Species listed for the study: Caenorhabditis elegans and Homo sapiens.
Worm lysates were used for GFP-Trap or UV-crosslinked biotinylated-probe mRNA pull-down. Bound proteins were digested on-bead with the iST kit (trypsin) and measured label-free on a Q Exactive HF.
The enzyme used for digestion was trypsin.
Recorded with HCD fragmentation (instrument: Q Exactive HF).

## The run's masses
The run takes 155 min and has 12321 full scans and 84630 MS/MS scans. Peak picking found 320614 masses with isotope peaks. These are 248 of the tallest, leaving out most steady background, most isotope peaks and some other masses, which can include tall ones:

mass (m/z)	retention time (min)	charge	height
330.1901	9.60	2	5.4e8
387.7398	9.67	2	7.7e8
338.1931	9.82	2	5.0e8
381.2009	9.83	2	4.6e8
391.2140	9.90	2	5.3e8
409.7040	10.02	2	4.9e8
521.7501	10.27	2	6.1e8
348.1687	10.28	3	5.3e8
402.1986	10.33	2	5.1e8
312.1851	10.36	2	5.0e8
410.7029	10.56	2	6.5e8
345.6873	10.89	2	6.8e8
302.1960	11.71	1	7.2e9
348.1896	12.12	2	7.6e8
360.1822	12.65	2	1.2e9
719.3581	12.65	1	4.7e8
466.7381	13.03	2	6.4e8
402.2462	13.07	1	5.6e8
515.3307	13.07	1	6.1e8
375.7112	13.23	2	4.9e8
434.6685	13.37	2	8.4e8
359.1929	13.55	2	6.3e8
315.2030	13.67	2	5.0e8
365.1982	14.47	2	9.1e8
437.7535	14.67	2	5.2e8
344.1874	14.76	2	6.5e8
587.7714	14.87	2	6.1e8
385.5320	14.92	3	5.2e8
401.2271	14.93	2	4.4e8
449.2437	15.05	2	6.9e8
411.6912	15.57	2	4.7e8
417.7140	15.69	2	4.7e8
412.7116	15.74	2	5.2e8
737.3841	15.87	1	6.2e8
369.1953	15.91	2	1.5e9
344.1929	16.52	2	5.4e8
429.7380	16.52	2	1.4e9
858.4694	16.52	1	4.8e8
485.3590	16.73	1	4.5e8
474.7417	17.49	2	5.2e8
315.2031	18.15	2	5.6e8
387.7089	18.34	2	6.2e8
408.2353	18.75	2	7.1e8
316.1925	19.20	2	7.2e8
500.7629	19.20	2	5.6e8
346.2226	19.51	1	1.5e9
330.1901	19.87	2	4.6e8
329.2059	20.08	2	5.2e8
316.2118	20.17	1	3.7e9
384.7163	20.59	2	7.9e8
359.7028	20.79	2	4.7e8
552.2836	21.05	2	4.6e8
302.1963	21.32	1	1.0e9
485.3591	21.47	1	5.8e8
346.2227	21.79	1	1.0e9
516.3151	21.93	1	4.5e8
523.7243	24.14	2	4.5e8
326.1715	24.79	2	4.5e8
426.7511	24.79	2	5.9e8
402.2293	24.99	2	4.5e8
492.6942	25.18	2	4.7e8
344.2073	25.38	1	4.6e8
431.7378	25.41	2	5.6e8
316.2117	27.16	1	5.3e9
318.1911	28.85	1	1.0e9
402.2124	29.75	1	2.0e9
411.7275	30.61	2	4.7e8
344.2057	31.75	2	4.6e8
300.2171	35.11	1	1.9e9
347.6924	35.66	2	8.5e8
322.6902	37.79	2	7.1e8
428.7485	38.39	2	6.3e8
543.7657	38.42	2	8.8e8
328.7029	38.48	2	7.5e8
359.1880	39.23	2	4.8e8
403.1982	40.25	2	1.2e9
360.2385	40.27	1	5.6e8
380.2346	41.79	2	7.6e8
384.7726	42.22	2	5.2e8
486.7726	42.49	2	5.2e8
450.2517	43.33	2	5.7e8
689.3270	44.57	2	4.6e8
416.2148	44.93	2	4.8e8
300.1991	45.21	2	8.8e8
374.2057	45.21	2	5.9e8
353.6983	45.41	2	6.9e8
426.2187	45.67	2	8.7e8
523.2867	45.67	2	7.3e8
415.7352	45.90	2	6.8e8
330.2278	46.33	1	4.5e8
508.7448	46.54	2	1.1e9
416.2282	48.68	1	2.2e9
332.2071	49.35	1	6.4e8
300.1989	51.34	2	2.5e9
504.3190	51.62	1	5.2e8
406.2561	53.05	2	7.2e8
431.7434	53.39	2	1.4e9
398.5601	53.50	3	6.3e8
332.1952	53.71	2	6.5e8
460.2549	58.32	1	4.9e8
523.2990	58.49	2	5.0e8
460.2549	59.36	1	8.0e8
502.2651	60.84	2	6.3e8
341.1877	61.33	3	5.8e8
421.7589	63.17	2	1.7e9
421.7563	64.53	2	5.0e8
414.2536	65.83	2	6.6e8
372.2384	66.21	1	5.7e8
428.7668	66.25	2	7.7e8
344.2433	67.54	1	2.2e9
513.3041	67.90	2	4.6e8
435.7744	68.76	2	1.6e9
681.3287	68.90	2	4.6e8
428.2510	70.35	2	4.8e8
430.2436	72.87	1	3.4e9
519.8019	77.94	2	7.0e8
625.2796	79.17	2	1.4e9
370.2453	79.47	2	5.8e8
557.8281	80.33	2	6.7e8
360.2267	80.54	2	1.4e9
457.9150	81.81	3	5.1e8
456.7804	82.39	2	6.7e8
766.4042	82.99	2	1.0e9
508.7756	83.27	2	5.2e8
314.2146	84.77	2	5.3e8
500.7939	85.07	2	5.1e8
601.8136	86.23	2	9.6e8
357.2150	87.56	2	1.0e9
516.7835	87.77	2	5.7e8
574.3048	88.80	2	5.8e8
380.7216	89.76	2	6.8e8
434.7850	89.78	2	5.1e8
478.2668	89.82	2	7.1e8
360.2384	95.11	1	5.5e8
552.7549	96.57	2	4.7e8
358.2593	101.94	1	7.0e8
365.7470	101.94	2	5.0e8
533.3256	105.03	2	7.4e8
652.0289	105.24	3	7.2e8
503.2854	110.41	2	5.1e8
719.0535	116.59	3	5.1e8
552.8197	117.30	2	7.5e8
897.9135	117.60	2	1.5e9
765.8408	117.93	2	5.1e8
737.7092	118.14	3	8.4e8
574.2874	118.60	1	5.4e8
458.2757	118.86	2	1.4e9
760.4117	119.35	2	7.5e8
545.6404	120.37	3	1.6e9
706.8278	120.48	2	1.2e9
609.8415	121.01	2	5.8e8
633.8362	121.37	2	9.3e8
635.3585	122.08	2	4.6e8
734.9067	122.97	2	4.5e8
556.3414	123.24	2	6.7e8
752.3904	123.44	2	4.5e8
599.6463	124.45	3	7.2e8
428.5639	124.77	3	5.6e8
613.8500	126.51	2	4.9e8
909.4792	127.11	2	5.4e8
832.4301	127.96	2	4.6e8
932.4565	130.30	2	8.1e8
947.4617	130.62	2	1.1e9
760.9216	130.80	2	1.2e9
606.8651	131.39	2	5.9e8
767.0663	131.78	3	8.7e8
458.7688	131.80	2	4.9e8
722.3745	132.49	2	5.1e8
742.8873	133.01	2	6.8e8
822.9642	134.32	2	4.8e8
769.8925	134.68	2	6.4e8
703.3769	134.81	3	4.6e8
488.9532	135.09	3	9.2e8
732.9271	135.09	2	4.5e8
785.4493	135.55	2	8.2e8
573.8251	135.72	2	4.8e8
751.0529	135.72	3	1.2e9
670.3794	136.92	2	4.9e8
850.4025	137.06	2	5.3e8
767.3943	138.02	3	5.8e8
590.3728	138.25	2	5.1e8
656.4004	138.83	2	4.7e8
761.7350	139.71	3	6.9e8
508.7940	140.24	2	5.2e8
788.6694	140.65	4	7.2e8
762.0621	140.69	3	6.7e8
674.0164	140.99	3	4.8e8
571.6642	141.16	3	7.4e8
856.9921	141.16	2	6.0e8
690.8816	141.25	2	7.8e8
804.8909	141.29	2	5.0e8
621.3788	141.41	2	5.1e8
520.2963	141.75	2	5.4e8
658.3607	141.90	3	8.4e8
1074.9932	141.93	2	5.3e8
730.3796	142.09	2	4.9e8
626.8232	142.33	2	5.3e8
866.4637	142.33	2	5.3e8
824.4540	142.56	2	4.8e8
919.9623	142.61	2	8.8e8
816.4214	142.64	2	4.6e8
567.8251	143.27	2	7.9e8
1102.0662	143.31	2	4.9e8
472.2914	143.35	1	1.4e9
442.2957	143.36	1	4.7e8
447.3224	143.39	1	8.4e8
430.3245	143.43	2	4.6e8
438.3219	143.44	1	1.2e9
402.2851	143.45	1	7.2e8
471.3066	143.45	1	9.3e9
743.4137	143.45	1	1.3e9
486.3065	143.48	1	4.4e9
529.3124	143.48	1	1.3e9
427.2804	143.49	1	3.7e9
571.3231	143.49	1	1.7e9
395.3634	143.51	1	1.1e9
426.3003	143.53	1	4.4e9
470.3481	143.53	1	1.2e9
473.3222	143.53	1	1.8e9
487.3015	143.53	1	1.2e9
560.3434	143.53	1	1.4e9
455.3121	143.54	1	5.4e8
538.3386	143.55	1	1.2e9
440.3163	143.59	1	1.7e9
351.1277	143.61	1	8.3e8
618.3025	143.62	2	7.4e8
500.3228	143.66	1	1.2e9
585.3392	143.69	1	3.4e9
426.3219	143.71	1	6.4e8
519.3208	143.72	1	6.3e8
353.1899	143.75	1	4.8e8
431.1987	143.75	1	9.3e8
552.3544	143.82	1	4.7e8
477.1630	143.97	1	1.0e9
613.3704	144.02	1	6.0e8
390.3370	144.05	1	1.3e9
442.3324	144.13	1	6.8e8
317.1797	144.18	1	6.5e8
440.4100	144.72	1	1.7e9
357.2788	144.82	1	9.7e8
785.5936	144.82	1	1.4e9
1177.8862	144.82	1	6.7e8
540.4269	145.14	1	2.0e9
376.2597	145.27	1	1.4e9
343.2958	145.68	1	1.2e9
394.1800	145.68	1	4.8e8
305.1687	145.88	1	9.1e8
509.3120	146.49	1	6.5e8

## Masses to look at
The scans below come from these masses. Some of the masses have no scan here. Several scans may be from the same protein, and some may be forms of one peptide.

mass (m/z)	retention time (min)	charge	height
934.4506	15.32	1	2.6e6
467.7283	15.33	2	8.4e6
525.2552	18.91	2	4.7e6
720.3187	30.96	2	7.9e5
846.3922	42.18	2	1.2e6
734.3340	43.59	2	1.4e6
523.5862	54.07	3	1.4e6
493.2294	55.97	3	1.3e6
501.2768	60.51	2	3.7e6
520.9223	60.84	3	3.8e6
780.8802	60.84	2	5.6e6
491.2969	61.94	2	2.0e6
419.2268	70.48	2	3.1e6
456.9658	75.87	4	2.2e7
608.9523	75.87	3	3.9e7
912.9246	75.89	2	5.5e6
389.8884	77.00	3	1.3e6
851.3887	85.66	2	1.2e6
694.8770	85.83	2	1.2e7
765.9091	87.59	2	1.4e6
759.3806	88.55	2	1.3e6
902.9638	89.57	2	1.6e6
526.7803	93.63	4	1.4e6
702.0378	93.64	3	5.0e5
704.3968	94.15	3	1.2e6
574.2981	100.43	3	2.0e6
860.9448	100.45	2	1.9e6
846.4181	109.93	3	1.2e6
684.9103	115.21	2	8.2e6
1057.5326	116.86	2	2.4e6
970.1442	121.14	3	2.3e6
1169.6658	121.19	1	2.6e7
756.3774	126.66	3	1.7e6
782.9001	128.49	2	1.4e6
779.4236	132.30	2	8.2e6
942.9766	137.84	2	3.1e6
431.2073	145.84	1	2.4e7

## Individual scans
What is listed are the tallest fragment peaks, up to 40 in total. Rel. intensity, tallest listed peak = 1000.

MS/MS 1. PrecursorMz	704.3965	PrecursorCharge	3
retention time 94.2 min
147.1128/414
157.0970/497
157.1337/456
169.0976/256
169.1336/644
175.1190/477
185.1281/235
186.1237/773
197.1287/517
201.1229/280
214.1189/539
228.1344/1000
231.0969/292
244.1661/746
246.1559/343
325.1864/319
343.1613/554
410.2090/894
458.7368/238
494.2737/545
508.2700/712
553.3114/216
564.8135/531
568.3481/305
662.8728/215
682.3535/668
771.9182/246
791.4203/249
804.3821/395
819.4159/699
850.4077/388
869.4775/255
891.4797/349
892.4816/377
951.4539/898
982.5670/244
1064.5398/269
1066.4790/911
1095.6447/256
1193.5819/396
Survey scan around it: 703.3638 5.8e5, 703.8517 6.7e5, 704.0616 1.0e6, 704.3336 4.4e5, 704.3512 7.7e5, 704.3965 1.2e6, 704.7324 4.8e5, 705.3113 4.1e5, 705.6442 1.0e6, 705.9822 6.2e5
Best candidate: unassigned

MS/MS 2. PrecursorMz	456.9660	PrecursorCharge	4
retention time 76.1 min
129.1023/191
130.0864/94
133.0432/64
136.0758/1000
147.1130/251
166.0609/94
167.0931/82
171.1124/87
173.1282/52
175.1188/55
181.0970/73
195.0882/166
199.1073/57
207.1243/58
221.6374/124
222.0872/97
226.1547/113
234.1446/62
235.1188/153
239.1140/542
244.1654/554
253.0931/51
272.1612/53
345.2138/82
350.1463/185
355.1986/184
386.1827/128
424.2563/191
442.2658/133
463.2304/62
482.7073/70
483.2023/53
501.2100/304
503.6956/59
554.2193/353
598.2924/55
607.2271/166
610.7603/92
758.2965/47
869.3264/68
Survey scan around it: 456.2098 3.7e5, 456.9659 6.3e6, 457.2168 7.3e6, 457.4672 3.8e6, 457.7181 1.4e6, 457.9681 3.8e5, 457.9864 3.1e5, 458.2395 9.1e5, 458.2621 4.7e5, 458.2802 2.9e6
Best candidate: THFDPC(+57.02)PHDLYPTPK 99%
Protein: Cathepsin B-like cysteine proteinase 6 (cpr-6, P43510)
Matched peaks: 136.08 (Imm-Y), 244.17 (y2), 239.11 (b2), 554.22 (b9++), 501.21 (b4), 147.11 (y1), 129.10 (y1-H2O), 424.26 (y4-H2O), 350.15 (int. PHD), 607.23 (int. PC(+57.02)PHD), 235.12 (int. PH), 442.27 (y4), 386.18 (b3), 221.64 (y4++), 226.15 (y2-H2O), 130.09 (y1-NH3), 610.76 (b10++), 171.11 (int. PT-CO), 345.21 (y3), 181.10 (int. PT-H2O), 133.04 (Imm-C(cam)), 463.23 (int. PHDL), 207.12 (int. PH-CO), 199.11 (int. PT), 483.20 (b4-H2O), 253.09 (int. HD), 758.30 (b6)

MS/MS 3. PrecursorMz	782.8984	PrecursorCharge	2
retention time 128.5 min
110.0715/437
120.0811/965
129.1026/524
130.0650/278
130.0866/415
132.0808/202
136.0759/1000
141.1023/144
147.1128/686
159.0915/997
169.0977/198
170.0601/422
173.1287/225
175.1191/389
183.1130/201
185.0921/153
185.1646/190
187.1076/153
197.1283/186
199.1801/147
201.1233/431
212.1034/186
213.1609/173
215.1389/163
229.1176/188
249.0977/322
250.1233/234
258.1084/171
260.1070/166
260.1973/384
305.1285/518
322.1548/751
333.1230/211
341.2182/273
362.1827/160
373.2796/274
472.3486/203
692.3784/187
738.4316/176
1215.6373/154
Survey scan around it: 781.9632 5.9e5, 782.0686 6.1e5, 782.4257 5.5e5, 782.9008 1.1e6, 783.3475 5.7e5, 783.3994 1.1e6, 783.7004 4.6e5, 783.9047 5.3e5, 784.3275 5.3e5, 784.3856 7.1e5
Best candidate: WYEDEEQIVILK 90%
Protein: Dihydropyrimidine dehydrogenase [NADP(+)] (dpyd-1, Q18164)
Matched peaks: 136.08 (Imm-Y), 159.09 (Imm-W), 322.15 (a2), 147.11 (y1), 129.10 (y1-H2O), 130.09 (y1-NH3), 260.20 (y2), 373.28 (y3), 341.22 (int. QIV), 472.35 (y4), 1215.64 (y10)

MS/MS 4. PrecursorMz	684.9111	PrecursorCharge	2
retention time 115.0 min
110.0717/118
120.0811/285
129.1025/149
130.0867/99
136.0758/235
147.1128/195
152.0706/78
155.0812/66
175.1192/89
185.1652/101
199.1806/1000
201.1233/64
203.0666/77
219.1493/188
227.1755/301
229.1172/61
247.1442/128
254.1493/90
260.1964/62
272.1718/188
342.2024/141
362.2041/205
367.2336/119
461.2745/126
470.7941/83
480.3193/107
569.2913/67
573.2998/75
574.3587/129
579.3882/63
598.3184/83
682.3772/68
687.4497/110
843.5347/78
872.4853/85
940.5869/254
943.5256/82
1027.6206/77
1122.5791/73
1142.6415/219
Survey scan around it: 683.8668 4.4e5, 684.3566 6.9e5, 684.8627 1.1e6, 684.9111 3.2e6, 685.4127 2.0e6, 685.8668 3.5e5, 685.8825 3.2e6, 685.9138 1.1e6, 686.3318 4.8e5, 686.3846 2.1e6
Best candidate: LIDSPGVILVSQK 99%
Protein: Guanine nucleotide-binding protein-like 3 homolog (nst-1, Q21086)
Matched peaks: 199.18 (a2), 227.18 (b2), 940.59 (y9), 1142.64 (y11), 362.20 (y3), 147.11 (y1), 129.10 (y1-H2O), 342.20 (b3), 574.36 (y5), 461.27 (y4), 367.23 (int. PGVI), 687.45 (y6), 480.32 (int. PGVIL), 130.09 (y1-NH3), 254.15 (int. PGV), 470.79 (y9++), 843.53 (y8), 203.07 (int. DS), 1027.62 (y10), 682.38 (b7), 155.08 (int. PG), 201.12 (int. ID-CO), 579.39 (int. PGVILV), 229.12 (int. ID)

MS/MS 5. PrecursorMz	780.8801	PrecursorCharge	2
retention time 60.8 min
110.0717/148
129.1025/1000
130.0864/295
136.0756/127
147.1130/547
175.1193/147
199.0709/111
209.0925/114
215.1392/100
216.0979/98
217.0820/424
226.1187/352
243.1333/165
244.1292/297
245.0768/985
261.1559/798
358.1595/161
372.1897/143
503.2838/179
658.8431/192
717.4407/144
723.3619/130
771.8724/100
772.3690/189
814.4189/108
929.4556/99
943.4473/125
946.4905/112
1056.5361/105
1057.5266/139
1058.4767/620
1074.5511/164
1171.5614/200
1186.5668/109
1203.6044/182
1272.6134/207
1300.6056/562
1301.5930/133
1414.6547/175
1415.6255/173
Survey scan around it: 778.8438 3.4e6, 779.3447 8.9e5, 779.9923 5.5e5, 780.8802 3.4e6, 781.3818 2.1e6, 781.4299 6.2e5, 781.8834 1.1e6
Best candidate: DELEQTRADLENK 99%
Protein: MYND-type domain-containing protein (bra-2, O01918)
Matched peaks: 129.10 (y1-H2O), 245.08 (b2), 261.16 (y2), 1058.48 (b9), 1300.61 (b11), 147.11 (y1), 217.08 (a2), 244.13 (y2-NH3), 130.09 (y1-NH3), 1272.61 (a11), 1171.56 (b10), 658.84 (y11++), 772.37 (precursor-NH3++), 1203.60 (y10), 503.28 (y4), 1414.65 (b12), 243.13 (int. EL), 1074.55 (y9), 358.16 (b3), 372.19 (y3-H2O), 1057.53 (y9-NH3), 723.36 (y12++), 943.45 (b8), 946.49 (y8), 1186.57 (y10-NH3), 1056.54 (y9-H2O), 215.14 (int. EL-CO), 771.87 (precursor-H2O++)

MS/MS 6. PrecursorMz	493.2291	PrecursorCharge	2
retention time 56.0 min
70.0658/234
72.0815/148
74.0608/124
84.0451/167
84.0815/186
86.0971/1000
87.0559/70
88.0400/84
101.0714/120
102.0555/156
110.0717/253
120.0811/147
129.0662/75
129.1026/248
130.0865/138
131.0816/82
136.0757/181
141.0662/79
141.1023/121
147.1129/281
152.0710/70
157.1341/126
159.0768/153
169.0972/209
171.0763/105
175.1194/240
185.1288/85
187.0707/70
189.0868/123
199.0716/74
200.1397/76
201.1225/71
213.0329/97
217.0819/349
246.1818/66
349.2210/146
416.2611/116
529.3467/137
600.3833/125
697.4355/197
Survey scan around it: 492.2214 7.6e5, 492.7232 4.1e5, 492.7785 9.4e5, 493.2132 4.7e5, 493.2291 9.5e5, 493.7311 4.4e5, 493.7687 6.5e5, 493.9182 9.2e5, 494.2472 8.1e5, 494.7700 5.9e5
Best candidate: unknown

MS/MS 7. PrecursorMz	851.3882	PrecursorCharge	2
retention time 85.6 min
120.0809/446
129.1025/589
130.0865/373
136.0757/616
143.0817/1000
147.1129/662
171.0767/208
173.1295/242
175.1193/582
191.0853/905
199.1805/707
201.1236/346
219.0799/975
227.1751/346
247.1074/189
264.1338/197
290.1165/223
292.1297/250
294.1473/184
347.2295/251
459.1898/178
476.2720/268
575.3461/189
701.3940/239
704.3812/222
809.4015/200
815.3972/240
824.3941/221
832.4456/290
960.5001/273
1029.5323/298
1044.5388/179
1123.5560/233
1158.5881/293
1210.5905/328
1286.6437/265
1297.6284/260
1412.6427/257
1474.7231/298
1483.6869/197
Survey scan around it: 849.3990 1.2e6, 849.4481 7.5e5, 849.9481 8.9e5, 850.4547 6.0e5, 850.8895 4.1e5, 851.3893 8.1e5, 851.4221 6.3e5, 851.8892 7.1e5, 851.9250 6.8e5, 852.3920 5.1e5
Best candidate: SMADSSYQQEVESIK 99%
Protein: Protein unc-112 (unc-112, Q18685)
Matched peaks: 219.08 (b2), 191.09 (a2), 147.11 (y1), 136.08 (Imm-Y), 129.10 (y1-H2O), 130.09 (y1-NH3), 201.12 (int. SI), 1210.59 (y10), 832.45 (y7), 960.50 (y8), 476.27 (y4), 1297.63 (y11), 1412.64 (y12), 347.23 (y3), 292.13 (int. YQ), 173.13 (int. SI-CO), 1123.56 (y9), 290.12 (b3), 704.38 (y6), 1483.69 (y13), 264.13 (int. YQ-CO), 575.35 (y5)

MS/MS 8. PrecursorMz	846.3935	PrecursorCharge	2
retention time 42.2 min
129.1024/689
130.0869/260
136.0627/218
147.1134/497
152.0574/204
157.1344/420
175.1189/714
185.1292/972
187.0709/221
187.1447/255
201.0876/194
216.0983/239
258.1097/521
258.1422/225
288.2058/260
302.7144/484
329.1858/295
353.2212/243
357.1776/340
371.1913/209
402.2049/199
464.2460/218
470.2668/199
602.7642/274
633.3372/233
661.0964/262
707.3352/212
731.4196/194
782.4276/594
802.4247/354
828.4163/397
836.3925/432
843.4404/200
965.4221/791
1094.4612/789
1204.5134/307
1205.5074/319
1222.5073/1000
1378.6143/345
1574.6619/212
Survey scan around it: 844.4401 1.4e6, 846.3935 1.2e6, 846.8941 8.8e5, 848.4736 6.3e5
Best candidate: IAEGVQEEENETSTR 99%
Protein: Protein kinase domain-containing protein (hpo-11, G5ED17)
Matched peaks: 1222.51 (y10), 185.13 (b2), 965.42 (y8), 1094.46 (y9), 175.12 (y1), 258.11 (int. QE), 157.13 (a2), 1378.61 (y12), 357.18 (int. VQE), 1205.51 (y10-NH3), 1204.51 (y10-H2O), 602.76 (y10-H2O++), 187.07 (int. EG), 464.25 (y4), 707.34 (y6), 371.19 (b4), 470.27 (b5), 201.09 (int. AE)

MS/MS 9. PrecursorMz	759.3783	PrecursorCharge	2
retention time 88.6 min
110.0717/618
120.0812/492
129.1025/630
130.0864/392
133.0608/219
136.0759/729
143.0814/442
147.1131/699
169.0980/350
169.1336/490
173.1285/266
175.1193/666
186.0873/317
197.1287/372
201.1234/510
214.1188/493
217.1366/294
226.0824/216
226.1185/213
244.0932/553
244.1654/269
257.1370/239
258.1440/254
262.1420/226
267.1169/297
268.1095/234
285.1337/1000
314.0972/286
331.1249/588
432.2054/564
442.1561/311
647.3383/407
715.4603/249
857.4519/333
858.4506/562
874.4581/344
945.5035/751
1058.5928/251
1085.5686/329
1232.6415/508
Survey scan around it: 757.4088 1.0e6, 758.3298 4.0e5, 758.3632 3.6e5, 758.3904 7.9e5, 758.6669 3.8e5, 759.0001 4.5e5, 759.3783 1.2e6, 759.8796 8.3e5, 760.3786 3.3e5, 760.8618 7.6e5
Best candidate: ESDQIANLSGQLDK 90%
Protein: Vacuolar protein sorting-associated protein 53 homolog (vps-53, P34561)
Matched peaks: 945.50 (y9), 147.11 (y1), 129.10 (y1-H2O), 331.12 (int. SDQ), 647.34 (y6), 130.09 (y1-NH3), 874.46 (y8), 857.45 (y8-NH3), 442.16 (b4-H2O), 314.10 (b3-H2O), 258.14 (int. LSG), 1058.59 (y10), 262.14 (y2)

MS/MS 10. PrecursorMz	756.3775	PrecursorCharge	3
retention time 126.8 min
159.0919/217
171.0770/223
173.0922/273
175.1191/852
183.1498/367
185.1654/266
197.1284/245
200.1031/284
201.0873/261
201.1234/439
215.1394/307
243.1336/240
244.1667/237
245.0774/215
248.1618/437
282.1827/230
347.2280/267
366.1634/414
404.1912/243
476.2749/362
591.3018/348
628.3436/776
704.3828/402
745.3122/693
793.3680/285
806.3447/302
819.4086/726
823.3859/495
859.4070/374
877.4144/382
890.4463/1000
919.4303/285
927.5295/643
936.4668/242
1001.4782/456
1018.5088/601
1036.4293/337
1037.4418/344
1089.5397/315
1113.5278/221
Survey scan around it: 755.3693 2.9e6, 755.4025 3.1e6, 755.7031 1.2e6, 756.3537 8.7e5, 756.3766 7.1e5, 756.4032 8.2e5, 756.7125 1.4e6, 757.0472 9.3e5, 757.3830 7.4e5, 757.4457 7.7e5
Best candidate: not identified

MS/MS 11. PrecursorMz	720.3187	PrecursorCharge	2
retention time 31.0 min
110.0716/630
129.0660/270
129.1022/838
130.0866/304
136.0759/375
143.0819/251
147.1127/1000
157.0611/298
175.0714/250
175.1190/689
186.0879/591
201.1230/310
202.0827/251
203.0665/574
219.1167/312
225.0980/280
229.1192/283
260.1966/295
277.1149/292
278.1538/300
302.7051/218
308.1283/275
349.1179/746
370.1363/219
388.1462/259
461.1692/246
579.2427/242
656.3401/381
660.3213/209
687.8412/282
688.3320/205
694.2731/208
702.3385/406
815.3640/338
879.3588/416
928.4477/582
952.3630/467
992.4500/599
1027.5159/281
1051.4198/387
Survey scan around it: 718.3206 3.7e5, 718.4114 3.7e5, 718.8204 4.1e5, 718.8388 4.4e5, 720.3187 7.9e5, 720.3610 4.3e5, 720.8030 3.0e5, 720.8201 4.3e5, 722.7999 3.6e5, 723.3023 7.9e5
Best candidate: SNM(+15.99)VIEDM(+15.99)NQAR 99%
Protein: Maestro heat-like repeat-containing protein family member 1 homolog (hpo-27, K8ERU3)
Matched peaks: 349.12 (b3), 175.12 (y1), 992.45 (y8), 928.45 (y8-CH4SO), 952.36 (b8), 879.36 (y7), 815.36 (y7-CH4SO), 1027.52 (y9-CH4SO), 202.08 (b2)

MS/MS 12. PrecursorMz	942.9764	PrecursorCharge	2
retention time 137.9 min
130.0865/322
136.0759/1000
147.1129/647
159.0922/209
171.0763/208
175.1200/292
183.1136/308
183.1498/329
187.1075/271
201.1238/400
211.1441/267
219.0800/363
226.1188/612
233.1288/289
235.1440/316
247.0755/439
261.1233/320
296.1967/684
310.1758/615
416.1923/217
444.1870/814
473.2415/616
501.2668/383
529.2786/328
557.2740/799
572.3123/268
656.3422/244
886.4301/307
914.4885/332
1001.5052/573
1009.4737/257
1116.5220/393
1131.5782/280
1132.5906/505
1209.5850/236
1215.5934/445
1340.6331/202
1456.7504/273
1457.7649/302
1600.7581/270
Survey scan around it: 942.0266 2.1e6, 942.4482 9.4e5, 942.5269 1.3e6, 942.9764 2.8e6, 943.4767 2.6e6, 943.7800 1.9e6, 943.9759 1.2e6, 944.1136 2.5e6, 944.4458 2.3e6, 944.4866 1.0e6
Best candidate: GIIPYMSIYDTQQQAR selected as M+1 75%
Protein: Phospholipase (pld-1, G5EDU3), if the peptide is right
Matched peaks: 136.08 (Imm-Y), 175.12 (y1), 1600.76 (y13), 1009.47 (y8), 1209.59 (y10), 1340.63 (y11)

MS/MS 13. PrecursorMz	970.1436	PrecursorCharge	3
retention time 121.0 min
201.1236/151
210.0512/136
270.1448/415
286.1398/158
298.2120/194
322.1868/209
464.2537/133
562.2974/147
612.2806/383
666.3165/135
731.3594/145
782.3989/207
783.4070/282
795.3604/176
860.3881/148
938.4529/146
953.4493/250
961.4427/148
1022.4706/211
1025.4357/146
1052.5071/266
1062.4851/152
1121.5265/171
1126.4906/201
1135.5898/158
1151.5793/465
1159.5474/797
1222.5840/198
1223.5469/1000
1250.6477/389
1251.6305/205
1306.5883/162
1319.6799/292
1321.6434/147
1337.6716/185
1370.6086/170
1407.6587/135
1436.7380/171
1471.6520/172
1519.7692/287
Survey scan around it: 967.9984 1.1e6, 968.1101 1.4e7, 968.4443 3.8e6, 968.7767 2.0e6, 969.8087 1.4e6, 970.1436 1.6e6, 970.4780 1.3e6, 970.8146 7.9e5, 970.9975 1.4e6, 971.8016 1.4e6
Best candidate: VVVYANHPDGVVSVTFPTTEESDM(+15.99)AVK selected as M+1 99%
Protein: 17S U2 SnRNP complex component HTATSF1 (cus-2, Q9BL57)
Matched peaks: 1223.55 (y11), 1159.55 (y11-CH4SO), 1151.58 (b11), 1250.65 (b12), 612.28 (y11++), 1319.68 (b13-H2O), 1519.77 (b15-H2O), 783.41 (b7), 1052.51 (b10), 1126.49 (y10), 1222.58 (b23++), 298.21 (b3), 1337.67 (b13), 795.36 (y7), 1471.65 (y13), 1436.74 (b14), 1370.61 (y12), 1062.49 (y10-CH4SO), 201.12 (int. VT), 961.44 (y9-CH4SO), 1025.44 (y9), 731.36 (y7-CH4SO), 666.32 (y6), 1407.66 (y13-CH4SO), 464.25 (y4)

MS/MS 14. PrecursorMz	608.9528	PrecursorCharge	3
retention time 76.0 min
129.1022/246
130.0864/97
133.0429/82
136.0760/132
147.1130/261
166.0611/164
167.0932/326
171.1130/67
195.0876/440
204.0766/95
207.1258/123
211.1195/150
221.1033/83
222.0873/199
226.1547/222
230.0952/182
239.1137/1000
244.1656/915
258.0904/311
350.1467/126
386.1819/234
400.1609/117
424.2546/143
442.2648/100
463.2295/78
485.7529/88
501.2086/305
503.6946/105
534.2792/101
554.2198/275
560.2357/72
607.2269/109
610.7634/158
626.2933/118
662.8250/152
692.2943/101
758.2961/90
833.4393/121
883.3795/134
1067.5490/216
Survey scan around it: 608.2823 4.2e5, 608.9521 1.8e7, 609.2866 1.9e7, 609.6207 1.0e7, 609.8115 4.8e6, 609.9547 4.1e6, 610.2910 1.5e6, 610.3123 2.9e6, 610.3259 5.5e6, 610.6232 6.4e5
Same neutral mass as scan 2, at another charge and at about the same time. Recurring here: that scan's b3, b4, b6, b9++, b10++, y1, y2 and y4.
Best candidate: THFDPC(+57.02)PHDLYPTPK 99%
Protein: Cathepsin B-like cysteine proteinase 6 (cpr-6, P43510)
Matched peaks: 239.11 (b2), 244.17 (y2), 258.09 (int. PC(+57.02)), 501.21 (b4), 554.22 (b9++), 147.11 (y1), 129.10 (y1-H2O), 386.18 (b3), 226.15 (y2-H2O), 1067.55 (y9), 230.10 (int. PC(+57.02)-CO), 610.76 (b10++), 662.83 (y11++), 211.12 (a2), 424.25 (y4-H2O), 136.08 (Imm-Y), 350.15 (int. PHD), 833.44 (y7), 626.29 (int. PHDLY), 400.16 (int. HFD), 607.23 (int. PC(+57.02)PHD), 534.28 (y9++), 692.29 (b11++), 442.26 (y4), 130.09 (y1-NH3), 758.30 (b6), 485.75 (y8++), 221.10 (b2-H2O), 133.04 (Imm-C(cam)), 463.23 (int. PHDL)

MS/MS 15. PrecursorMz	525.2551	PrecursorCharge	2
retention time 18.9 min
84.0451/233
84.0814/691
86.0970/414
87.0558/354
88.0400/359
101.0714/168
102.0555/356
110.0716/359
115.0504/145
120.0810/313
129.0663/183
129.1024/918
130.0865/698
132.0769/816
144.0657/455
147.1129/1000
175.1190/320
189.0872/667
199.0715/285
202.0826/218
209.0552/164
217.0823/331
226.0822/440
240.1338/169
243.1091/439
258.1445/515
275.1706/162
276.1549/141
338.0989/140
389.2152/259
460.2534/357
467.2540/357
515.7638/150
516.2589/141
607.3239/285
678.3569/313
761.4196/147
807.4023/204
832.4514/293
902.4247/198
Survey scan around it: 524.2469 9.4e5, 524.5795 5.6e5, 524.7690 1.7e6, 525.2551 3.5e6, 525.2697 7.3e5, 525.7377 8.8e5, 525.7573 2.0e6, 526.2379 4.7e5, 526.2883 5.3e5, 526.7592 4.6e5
Best candidate: NQEAFANQK 99%
Protein: DNA ligase 1 (lig-1, Q27474)
Matched peaks: 147.11 (y1), 129.10 (y1-H2O), 130.09 (y1-NH3), 84.08 (Imm-K-NH3), 258.14 (y2-NH3), 226.08 (b2-NH3), 243.11 (b2), 460.25 (y4), 102.06 (Imm-E), 87.06 (a1), 120.08 (Imm-F), 678.36 (y6), 607.32 (y5), 389.22 (y3), 84.05 (Imm-E-H2O), 807.40 (y7), 101.07 (Imm-Q), 275.17 (y2)

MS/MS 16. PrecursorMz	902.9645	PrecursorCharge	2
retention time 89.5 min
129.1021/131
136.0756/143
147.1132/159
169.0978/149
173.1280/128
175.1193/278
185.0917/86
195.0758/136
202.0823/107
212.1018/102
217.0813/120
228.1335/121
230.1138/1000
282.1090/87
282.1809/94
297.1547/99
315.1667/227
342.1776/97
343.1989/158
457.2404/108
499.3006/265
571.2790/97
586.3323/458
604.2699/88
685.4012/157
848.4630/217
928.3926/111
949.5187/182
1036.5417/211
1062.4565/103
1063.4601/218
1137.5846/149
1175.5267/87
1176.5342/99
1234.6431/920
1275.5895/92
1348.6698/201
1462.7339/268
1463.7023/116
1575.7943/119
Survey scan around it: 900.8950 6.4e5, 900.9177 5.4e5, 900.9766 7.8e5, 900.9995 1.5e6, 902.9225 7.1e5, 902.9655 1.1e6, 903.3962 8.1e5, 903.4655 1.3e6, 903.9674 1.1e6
Best candidate: TQINNPTSTYVSPNLR 99%
Protein: MD-2-related lipid-recognition domain-containing protein (CELE_F42A10.7, Q20312)
Matched peaks: 230.11 (b2), 1234.64 (y11), 586.33 (y5), 175.12 (y1), 1462.73 (y13), 499.30 (y4), 848.46 (y7), 1036.54 (y9), 1348.67 (y12), 949.52 (y8), 343.20 (b3), 685.40 (y6), 1137.58 (y10), 136.08 (Imm-Y), 228.13 (int. IN), 1575.79 (y14), 457.24 (b4), 212.10 (b2-H2O), 342.18 (int. INN), 571.28 (b5), 185.09 (int. SP)

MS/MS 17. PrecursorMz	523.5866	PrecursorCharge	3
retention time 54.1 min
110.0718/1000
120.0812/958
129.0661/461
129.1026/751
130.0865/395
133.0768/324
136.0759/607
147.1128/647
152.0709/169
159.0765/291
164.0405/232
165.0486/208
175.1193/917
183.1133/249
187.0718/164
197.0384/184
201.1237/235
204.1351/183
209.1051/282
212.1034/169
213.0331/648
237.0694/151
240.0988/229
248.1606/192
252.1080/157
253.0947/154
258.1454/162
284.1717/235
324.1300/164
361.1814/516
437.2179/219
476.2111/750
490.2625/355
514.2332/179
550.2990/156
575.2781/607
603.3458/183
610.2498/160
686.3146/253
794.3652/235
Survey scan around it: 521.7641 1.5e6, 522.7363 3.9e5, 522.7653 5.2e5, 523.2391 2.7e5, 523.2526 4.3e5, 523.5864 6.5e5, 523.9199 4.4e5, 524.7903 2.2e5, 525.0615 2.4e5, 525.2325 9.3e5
Best candidate: LAHDLEDAQVDADR selected as M+1 90%
Protein: MYOsin heavy chain structural genes (myo-5, Q21000)
Matched peaks: 110.07 (Imm-H), 175.12 (y1), 476.21 (y4), 575.28 (y5), 361.18 (y3), 686.31 (y6-NH3), 794.37 (b7), 437.22 (b4), 324.13 (int. AHD), 550.30 (b5)

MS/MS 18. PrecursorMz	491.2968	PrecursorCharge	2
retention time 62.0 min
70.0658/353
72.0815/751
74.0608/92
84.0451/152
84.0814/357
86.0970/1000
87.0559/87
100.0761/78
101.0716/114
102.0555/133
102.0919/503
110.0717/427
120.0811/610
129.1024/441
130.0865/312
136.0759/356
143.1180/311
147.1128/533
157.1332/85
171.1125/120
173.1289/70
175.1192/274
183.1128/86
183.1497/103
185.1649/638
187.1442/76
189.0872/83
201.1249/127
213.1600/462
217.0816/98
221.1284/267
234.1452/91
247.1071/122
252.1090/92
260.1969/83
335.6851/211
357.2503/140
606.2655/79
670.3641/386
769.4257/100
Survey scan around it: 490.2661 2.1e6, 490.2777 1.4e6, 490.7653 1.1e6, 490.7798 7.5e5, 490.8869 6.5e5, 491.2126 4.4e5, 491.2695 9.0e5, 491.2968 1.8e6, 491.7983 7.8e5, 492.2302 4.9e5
Best candidate: VIVPGNVGAR 90%
Protein: sulfite oxidase (suox-1, Q9XTQ8)
Matched peaks: 86.10 (Imm-L/I), 72.08 (Imm-V), 185.16 (a2), 213.16 (b2), 670.36 (y7), 70.07 (Imm-P), 175.12 (y1), 335.69 (y7++), 769.43 (y8), 87.06 (Imm-N)

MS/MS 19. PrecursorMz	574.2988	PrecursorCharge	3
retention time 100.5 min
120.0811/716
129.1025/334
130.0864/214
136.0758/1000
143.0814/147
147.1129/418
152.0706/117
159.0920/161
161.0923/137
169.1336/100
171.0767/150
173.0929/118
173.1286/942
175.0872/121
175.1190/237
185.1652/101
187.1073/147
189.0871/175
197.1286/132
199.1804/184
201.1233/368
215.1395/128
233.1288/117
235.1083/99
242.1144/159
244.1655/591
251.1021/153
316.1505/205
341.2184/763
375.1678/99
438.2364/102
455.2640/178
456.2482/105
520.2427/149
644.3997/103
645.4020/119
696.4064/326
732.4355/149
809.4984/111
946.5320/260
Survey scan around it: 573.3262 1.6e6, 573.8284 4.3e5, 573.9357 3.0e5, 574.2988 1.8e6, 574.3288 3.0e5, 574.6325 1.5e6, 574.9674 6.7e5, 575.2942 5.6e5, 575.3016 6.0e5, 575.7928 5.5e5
Best candidate: STATSATEYILQNPPK 90%
Protein: Large ribosomal subunit protein mL43 (mrpl-34, O02220)
Matched peaks: 136.08 (Imm-Y), 341.22 (y3), 244.17 (y2), 147.11 (y1), 129.10 (y1-H2O), 696.41 (y6), 130.09 (y1-NH3), 455.26 (y4), 189.09 (b2), 242.11 (b3-H2O), 171.08 (b2-H2O), 161.09 (a2), 173.09 (int. TA), 438.24 (y4-NH3)

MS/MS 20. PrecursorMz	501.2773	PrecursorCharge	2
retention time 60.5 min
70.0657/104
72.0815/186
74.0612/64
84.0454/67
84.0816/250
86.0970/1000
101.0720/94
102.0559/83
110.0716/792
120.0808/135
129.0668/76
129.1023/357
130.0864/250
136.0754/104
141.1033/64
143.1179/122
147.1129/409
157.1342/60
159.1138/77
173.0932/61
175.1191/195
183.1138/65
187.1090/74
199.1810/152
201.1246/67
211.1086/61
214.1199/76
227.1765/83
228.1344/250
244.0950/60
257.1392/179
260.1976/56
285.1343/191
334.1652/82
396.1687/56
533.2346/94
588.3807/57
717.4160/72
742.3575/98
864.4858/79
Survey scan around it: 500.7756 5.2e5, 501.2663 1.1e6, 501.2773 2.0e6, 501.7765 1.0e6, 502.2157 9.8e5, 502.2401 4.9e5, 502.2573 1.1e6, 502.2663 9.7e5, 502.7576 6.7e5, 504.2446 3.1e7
Best candidate: HFEGLTGIK 99%
Protein: ATP synthase subunit s, mitochondrial (C05C8.1, O16314)
Matched peaks: 86.10 (Imm-L/I), 110.07 (Imm-H), 147.11 (y1), 129.10 (y1-H2O), 84.08 (Imm-K-NH3), 130.09 (y1-NH3), 285.13 (b2), 257.14 (a2), 120.08 (Imm-F), 742.36 (b7), 102.06 (Imm-E), 334.17 (b6-H2O++), 864.49 (y8), 717.42 (y7), 201.12 (y4-NH3++), 84.05 (Imm-E-H2O), 74.06 (Imm-T), 588.38 (y6), 260.20 (y2), 396.17 (b3-H2O)

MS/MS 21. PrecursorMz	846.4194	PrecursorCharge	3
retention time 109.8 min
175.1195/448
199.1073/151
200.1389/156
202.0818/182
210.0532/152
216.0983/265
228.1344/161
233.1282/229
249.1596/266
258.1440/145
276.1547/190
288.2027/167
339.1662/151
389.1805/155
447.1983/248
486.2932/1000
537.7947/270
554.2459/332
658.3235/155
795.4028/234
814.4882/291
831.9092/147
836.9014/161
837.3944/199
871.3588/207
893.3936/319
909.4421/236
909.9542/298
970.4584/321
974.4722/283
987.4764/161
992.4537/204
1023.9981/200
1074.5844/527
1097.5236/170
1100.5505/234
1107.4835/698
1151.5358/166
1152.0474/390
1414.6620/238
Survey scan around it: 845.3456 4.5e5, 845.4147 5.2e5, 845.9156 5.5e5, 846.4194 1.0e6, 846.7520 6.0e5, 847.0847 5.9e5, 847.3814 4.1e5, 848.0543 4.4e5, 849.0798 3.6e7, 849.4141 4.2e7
Best candidate: HVHFEGADVDPTGTPYGASIPIEK 90%
Protein: sulfite oxidase (suox-1, Q9XTQ8)
Matched peaks: 486.29 (y4), 1107.48 (b10), 1074.58 (y10), 554.25 (b10++), 893.39 (b8), 537.79 (y10++), 216.10 (int. GAS), 447.20 (b8++), 992.45 (b9), 276.15 (y2), 389.18 (int. PYGA), 258.14 (y2-H2O)

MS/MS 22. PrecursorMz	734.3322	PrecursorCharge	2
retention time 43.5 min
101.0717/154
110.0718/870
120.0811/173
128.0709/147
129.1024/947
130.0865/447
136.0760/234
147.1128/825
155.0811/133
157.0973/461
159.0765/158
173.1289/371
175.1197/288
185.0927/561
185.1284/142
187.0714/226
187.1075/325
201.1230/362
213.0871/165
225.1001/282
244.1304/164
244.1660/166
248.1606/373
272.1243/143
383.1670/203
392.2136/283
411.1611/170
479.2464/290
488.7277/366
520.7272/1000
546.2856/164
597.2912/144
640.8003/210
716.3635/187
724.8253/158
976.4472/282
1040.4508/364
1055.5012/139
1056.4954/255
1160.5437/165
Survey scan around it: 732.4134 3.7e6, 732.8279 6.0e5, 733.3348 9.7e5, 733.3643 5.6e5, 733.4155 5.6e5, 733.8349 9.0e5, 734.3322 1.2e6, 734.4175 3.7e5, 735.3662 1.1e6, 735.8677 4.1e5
Best candidate: GVSPSPGAYNDTM(+15.99)R 90%
Protein: Protein unc-112 (unc-112, Q18685)
Matched peaks: 520.73 (y9++), 129.10 (a2), 157.10 (b2), 488.73 (y9-CH4SO++), 1040.45 (y9), 175.12 (y1), 976.45 (y9-CH4SO), 136.08 (Imm-Y), 1160.54 (y11-CH4SO), 244.13 (b3), 272.12 (int. SPS)

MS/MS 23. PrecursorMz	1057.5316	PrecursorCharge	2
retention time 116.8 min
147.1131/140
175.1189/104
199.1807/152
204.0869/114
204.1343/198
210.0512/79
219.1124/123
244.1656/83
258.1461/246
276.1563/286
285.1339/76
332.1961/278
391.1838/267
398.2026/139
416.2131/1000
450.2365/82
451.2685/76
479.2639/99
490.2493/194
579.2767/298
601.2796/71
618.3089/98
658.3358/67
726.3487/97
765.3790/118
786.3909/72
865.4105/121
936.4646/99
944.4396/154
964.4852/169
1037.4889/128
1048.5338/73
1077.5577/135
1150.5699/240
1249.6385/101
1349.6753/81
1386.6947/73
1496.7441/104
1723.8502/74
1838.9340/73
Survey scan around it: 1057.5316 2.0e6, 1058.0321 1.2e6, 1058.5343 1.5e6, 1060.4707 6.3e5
Best candidate: LLGSGN(+0.98)GQHVLSNAFQVDEK 95%
Protein: 2-hydroxyacyl-CoA lyase 2 (T26C12.1, O61856)
Matched peaks: 276.16 (y2), 391.18 (y3), 258.15 (y2-H2O), 1150.57 (y10), 490.25 (y4), 964.49 (b10), 944.44 (y18++), 199.18 (a2), 147.11 (y1), 1077.56 (b11), 1037.49 (y9), 219.11 (int. AF), 865.41 (b9), 765.38 (y6), 1496.74 (b15), 1249.64 (y11), 618.31 (y5), 1349.68 (b14), 1723.85 (b17), 1386.69 (y12), 1048.53 (precursor-H2O++), 786.39 (y14++), 601.28 (y5-NH3)

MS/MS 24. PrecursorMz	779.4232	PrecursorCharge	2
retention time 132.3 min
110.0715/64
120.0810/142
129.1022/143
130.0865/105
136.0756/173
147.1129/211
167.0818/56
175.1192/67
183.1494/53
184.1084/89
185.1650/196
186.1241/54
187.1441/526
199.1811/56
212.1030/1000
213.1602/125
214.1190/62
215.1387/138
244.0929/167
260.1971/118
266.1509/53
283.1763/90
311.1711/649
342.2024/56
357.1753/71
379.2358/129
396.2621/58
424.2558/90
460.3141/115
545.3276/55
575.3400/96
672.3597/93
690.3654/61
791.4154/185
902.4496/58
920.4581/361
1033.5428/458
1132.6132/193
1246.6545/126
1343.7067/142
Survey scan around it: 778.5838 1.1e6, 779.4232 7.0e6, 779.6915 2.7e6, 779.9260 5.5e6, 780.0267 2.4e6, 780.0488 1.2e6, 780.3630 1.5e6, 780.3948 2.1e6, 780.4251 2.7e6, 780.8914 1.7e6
Best candidate: TLPNVIETDDSLLK 99%
Protein: Nucleoporin ndc-1 (npp-22, Q8I4N3)
Matched peaks: 212.10 (int. PN), 311.17 (int. PNV), 187.14 (a2), 1033.54 (y9), 920.46 (y8), 147.11 (y1), 185.17 (int. VI-CO), 1132.61 (y10), 791.42 (y7), 129.10 (y1-H2O), 1343.71 (y12), 215.14 (b2), 1246.65 (y11), 213.16 (int. VI), 260.20 (y2), 460.31 (y4), 130.09 (y1-NH3), 575.34 (y5), 672.36 (y12++), 424.26 (int. LPNV), 184.11 (int. PN-CO), 214.12 (int. NV), 690.37 (y6), 902.45 (y8-H2O), 342.20 (int. VIE), 186.12 (int. NV-CO)

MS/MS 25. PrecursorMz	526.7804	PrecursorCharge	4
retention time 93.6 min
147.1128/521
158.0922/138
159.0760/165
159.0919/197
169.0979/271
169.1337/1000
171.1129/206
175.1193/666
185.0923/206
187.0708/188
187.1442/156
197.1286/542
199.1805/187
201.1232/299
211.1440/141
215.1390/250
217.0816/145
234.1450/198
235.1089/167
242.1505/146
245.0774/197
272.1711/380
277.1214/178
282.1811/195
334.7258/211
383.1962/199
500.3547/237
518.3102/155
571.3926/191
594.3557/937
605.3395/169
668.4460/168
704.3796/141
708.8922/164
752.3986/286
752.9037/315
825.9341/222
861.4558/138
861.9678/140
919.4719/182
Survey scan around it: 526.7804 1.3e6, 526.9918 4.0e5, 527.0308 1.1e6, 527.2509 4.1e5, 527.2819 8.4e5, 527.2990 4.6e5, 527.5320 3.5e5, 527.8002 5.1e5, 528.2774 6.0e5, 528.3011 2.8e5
Best candidate: PVADAFSNDPERHPALLVR 99%
Protein: sulfite oxidase (suox-1, Q9XTQ8)
Matched peaks: 169.13 (a2), 594.36 (y10++), 175.12 (y1), 197.13 (b2), 752.90 (y13++ 13C), 752.40 (y13++), 169.10 (int. PA), 500.35 (y4), 825.93 (y14++), 334.73 (y6++), 171.11 (int. VA), 383.20 (b4), 282.18 (int. PAL), 571.39 (y5), 187.07 (int. AD), 668.45 (y6), 235.11 (int. FS), 159.08 (int. AD-CO), 708.89 (y12++), 158.09 (y1-NH3), 861.46 (y15++)

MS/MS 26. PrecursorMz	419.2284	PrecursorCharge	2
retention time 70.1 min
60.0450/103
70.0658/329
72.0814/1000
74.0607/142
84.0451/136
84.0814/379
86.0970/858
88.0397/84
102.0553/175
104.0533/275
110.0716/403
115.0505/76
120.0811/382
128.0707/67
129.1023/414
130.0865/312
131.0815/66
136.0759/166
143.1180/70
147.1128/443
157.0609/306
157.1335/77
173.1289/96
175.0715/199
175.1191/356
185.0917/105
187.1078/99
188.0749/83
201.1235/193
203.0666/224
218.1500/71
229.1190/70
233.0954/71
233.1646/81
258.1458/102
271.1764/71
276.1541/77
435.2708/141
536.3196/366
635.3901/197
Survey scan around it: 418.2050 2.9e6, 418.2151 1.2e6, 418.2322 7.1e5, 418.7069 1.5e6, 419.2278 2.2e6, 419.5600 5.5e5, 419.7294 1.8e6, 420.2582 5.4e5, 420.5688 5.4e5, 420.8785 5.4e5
Best candidate: SDVTFLR 95%
Protein: Nucleoporin ndc-1 (npp-22, Q8I4N3)
Matched peaks: 72.08 (Imm-V), 86.10 (Imm-L/I), 120.08 (Imm-F), 536.32 (y4), 175.12 (y1), 203.07 (b2), 175.07 (a2), 635.39 (y5), 201.12 (int. VT), 74.06 (Imm-T), 435.27 (y3), 60.05 (a1), 173.13 (int. VT-CO), 88.04 (Imm-D), 271.18 (y2-NH3)

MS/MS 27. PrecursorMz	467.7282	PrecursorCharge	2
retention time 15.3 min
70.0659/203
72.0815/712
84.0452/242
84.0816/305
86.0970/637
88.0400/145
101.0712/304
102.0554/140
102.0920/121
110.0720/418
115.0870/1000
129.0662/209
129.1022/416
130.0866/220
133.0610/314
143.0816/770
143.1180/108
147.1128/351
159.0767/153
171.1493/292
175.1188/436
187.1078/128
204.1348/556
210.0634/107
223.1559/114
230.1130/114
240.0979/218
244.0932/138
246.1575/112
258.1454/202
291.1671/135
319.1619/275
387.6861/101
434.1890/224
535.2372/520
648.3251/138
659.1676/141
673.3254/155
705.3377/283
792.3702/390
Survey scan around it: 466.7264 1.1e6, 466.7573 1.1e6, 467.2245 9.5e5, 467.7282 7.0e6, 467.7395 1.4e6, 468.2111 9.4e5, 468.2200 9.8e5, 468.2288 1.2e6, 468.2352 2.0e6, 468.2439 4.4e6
Best candidate: AASGLTDDGK 99%
Protein: DNA ligase 1 (lig-1, Q27474)
Matched peaks: 115.09 (a2), 143.08 (b2), 86.10 (Imm-L/I), 204.13 (y2), 535.24 (y5), 129.10 (y1-H2O), 792.37 (y8), 147.11 (y1), 84.08 (Imm-K-NH3), 705.34 (y7), 319.16 (y3), 434.19 (y4), 130.09 (y1-NH3), 258.15 (int. SGL), 159.08 (int. AS), 88.04 (Imm-D), 648.33 (y6), 187.11 (y2-NH3), 230.11 (b3), 387.69 (y8-H2O++)

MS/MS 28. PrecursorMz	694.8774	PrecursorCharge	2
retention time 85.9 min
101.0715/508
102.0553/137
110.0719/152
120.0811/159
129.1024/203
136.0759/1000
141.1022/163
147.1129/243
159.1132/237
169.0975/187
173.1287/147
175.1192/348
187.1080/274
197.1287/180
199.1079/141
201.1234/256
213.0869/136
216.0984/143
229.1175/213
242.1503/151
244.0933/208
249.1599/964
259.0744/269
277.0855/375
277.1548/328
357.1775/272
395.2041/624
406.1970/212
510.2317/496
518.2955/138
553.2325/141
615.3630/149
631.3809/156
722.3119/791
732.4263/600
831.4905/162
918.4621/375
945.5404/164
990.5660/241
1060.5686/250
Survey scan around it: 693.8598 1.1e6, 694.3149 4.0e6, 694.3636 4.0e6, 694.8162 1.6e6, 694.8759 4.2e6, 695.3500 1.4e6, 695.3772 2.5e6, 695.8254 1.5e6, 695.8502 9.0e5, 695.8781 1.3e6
Best candidate: LSQDNVTLETIR 99%
Protein: ATP synthase subunit s, mitochondrial (C05C8.1, O16314)
Matched peaks: 732.43 (y6), 101.07 (Imm-Q), 175.12 (y1), 201.12 (b2), 1060.57 (y9), 945.54 (y8), 831.49 (y7), 631.38 (y5), 173.13 (a2), 518.30 (y4), 102.06 (Imm-E)

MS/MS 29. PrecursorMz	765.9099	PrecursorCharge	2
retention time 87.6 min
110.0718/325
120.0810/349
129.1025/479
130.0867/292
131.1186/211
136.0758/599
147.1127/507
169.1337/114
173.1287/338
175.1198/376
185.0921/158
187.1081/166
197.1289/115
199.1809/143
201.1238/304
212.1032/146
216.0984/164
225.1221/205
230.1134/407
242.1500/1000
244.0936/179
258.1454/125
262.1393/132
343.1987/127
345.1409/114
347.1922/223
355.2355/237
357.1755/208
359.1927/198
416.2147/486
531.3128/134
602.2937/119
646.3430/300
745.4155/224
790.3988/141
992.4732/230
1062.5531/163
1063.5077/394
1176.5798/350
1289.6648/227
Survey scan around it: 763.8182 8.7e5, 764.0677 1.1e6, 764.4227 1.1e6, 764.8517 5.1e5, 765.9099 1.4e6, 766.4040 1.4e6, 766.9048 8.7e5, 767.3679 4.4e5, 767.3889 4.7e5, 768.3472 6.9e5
Best candidate: LQIIASDTEVSAQR 90%
Protein: Eukaryotic translation initiation factor 2-alpha kinase pek-1 (pek-1, Q19192)
Matched peaks: 242.15 (b2), 1063.51 (y10), 175.12 (y1), 1176.58 (y11), 355.24 (b3), 992.47 (y9), 1289.66 (y12), 225.12 (b2-NH3), 790.40 (y7), 258.15 (int. VSA)

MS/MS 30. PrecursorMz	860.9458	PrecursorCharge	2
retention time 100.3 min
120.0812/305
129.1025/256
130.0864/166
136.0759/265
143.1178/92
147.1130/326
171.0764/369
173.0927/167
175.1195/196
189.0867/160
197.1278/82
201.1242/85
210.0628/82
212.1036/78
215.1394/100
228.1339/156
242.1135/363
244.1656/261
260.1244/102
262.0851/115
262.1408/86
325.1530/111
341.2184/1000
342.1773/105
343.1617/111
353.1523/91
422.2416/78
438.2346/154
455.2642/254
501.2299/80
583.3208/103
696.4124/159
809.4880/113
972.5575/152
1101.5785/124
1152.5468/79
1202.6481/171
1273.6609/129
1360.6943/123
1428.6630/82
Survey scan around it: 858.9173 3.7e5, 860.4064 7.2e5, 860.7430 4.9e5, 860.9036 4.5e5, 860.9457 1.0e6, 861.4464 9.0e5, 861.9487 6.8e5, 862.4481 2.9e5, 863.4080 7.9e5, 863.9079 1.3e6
The same neutral mass as scan 19, in a different charge state and at about the same time. Recurring here: that scan's b2, y1, y2, y3, y4 and y6.
Best candidate: STATSATEYILQNPPK 99%
Protein: Large ribosomal subunit protein mL43 (mrpl-34, O02220)
Matched peaks: 341.22 (y3), 171.08 (b2-H2O), 242.11 (b3-H2O), 147.11 (y1), 136.08 (Imm-Y), 244.17 (y2), 129.10 (y1-H2O), 455.26 (y4), 1202.65 (y10), 173.09 (int. TA), 130.09 (y1-NH3), 189.09 (b2), 696.41 (y6), 438.23 (y4-NH3), 972.56 (y8), 1273.66 (y11), 1101.58 (y9), 1360.69 (y12), 809.49 (y7), 343.16 (b4-H2O), 583.32 (y5), 260.12 (b3), 501.23 (b6-H2O), 212.10 (int. NP)

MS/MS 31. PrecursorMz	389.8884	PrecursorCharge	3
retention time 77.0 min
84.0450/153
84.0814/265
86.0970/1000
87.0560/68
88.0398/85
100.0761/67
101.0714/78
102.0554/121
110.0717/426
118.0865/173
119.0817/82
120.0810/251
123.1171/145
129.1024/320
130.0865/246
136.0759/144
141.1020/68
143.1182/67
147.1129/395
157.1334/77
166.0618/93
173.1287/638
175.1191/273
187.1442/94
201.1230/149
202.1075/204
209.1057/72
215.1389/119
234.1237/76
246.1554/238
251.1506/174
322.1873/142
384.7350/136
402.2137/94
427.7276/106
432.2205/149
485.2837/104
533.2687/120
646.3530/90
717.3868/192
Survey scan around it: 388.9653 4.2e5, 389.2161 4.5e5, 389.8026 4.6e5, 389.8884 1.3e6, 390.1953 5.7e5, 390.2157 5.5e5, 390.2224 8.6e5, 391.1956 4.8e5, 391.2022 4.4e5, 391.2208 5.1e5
Best candidate: SLLHALTGEAR 99%
Protein: Phospholipid-transporting ATPase tat-1 (tat-1, Q9U280)
Matched peaks: 86.10 (Imm-L/I), 173.13 (a2), 110.07 (Imm-H), 175.12 (y1), 246.16 (y2), 717.39 (y7), 251.15 (int. LH), 84.05 (Imm-E-H2O), 432.22 (y4), 201.12 (b2), 322.19 (int. LHA), 102.06 (Imm-E), 533.27 (y5), 215.14 (int. LT), 427.73 (y8++), 187.14 (int. LT-CO), 646.35 (y6)

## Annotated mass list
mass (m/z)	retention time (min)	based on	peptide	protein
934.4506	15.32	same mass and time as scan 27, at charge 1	AASGLTDDGK	lig-1
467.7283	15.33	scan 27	AASGLTDDGK	lig-1
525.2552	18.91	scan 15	NQEAFANQK	lig-1
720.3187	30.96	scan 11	SNM(+15.99)VIEDM(+15.99)NQAR	hpo-27
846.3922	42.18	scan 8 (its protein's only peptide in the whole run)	IAEGVQEEENETSTR	hpo-11 (rests on one peptide)
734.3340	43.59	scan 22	GVSPSPGAYNDTM(+15.99)R	unc-112
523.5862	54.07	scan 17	LAHDLEDAQVDADR selected as M+1	myo-5
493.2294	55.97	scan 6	unassigned	-
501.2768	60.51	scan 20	HFEGLTGIK	C05C8.1
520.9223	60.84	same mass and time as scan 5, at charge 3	DELEQTRADLENK	bra-2
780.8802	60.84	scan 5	DELEQTRADLENK	bra-2
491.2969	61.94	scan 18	VIVPGNVGAR	suox-1
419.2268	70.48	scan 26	SDVTFLR	npp-22
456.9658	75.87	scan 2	THFDPC(+57.02)PHDLYPTPK	cpr-6
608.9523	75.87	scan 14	THFDPC(+57.02)PHDLYPTPK	cpr-6
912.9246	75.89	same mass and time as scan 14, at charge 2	THFDPC(+57.02)PHDLYPTPK	cpr-6
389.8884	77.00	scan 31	SLLHALTGEAR	tat-1
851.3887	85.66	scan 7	SMADSSYQQEVESIK	unc-112
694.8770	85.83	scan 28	LSQDNVTLETIR	C05C8.1
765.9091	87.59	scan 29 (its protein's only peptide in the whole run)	LQIIASDTEVSAQR	pek-1 (rests on one peptide)
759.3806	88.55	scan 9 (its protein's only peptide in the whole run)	ESDQIANLSGQLDK	vps-53 (rests on one peptide)
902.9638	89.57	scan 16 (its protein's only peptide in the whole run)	TQINNPTSTYVSPNLR	MD-2-related lipid-recognition domain-containing protein (Q20312) (rests on one peptide)
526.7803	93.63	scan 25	PVADAFSNDPERHPALLVR	suox-1
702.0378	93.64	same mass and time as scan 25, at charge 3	PVADAFSNDPERHPALLVR	suox-1
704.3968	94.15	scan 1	unassigned	-
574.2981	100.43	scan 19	STATSATEYILQNPPK	mrpl-34
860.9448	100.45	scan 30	STATSATEYILQNPPK	mrpl-34
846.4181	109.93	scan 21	HVHFEGADVDPTGTPYGASIPIEK	suox-1
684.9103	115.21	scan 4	LIDSPGVILVSQK	nst-1
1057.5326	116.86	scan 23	LLGSGN(+0.98)GQHVLSNAFQVDEK	T26C12.1
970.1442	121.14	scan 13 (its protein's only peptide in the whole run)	VVVYANHPDGVVSVTFPTTEESDM(+15.99)AVK selected as M+1	cus-2 (rests on one peptide)
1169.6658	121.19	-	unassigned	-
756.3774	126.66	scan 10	unassigned	-
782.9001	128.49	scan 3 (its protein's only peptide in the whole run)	WYEDEEQIVILK	dpyd-1 (rests on one peptide)
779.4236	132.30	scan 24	TLPNVIETDDSLLK	npp-22
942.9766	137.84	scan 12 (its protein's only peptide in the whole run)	GIIPYMSIYDTQQQAR selected as M+1 (uncertain)	pld-1, if the peptide is right (rests on one peptide)
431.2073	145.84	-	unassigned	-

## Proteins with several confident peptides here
- Scans 7 and 22: 2 peptides of Protein unc-112 (unc-112, Q18685). These scans cover residues 222-235 and 510-524 of its 720 residues.
- Scans 15 and 27: 2 peptides of DNA ligase 1 (lig-1, Q27474). These scans cover residues 576-585 and 618-626 of its 773 residues.
- Scans 18, 21 and 25: 3 peptides of sulfite oxidase (suox-1, Q9XTQ8). These scans cover residues 164-182, 309-332 and 359-368 of its 541 residues.
- Scans 20 and 28: 2 peptides of ATP synthase subunit s, mitochondrial (C05C8.1, O16314). These scans cover residues 83-94 and 107-115 of its 200 residues.
- Scans 24 and 26: 2 peptides of Nucleoporin ndc-1 (npp-22, Q8I4N3). These scans cover residues 330-343 and 539-545 of its 588 residues.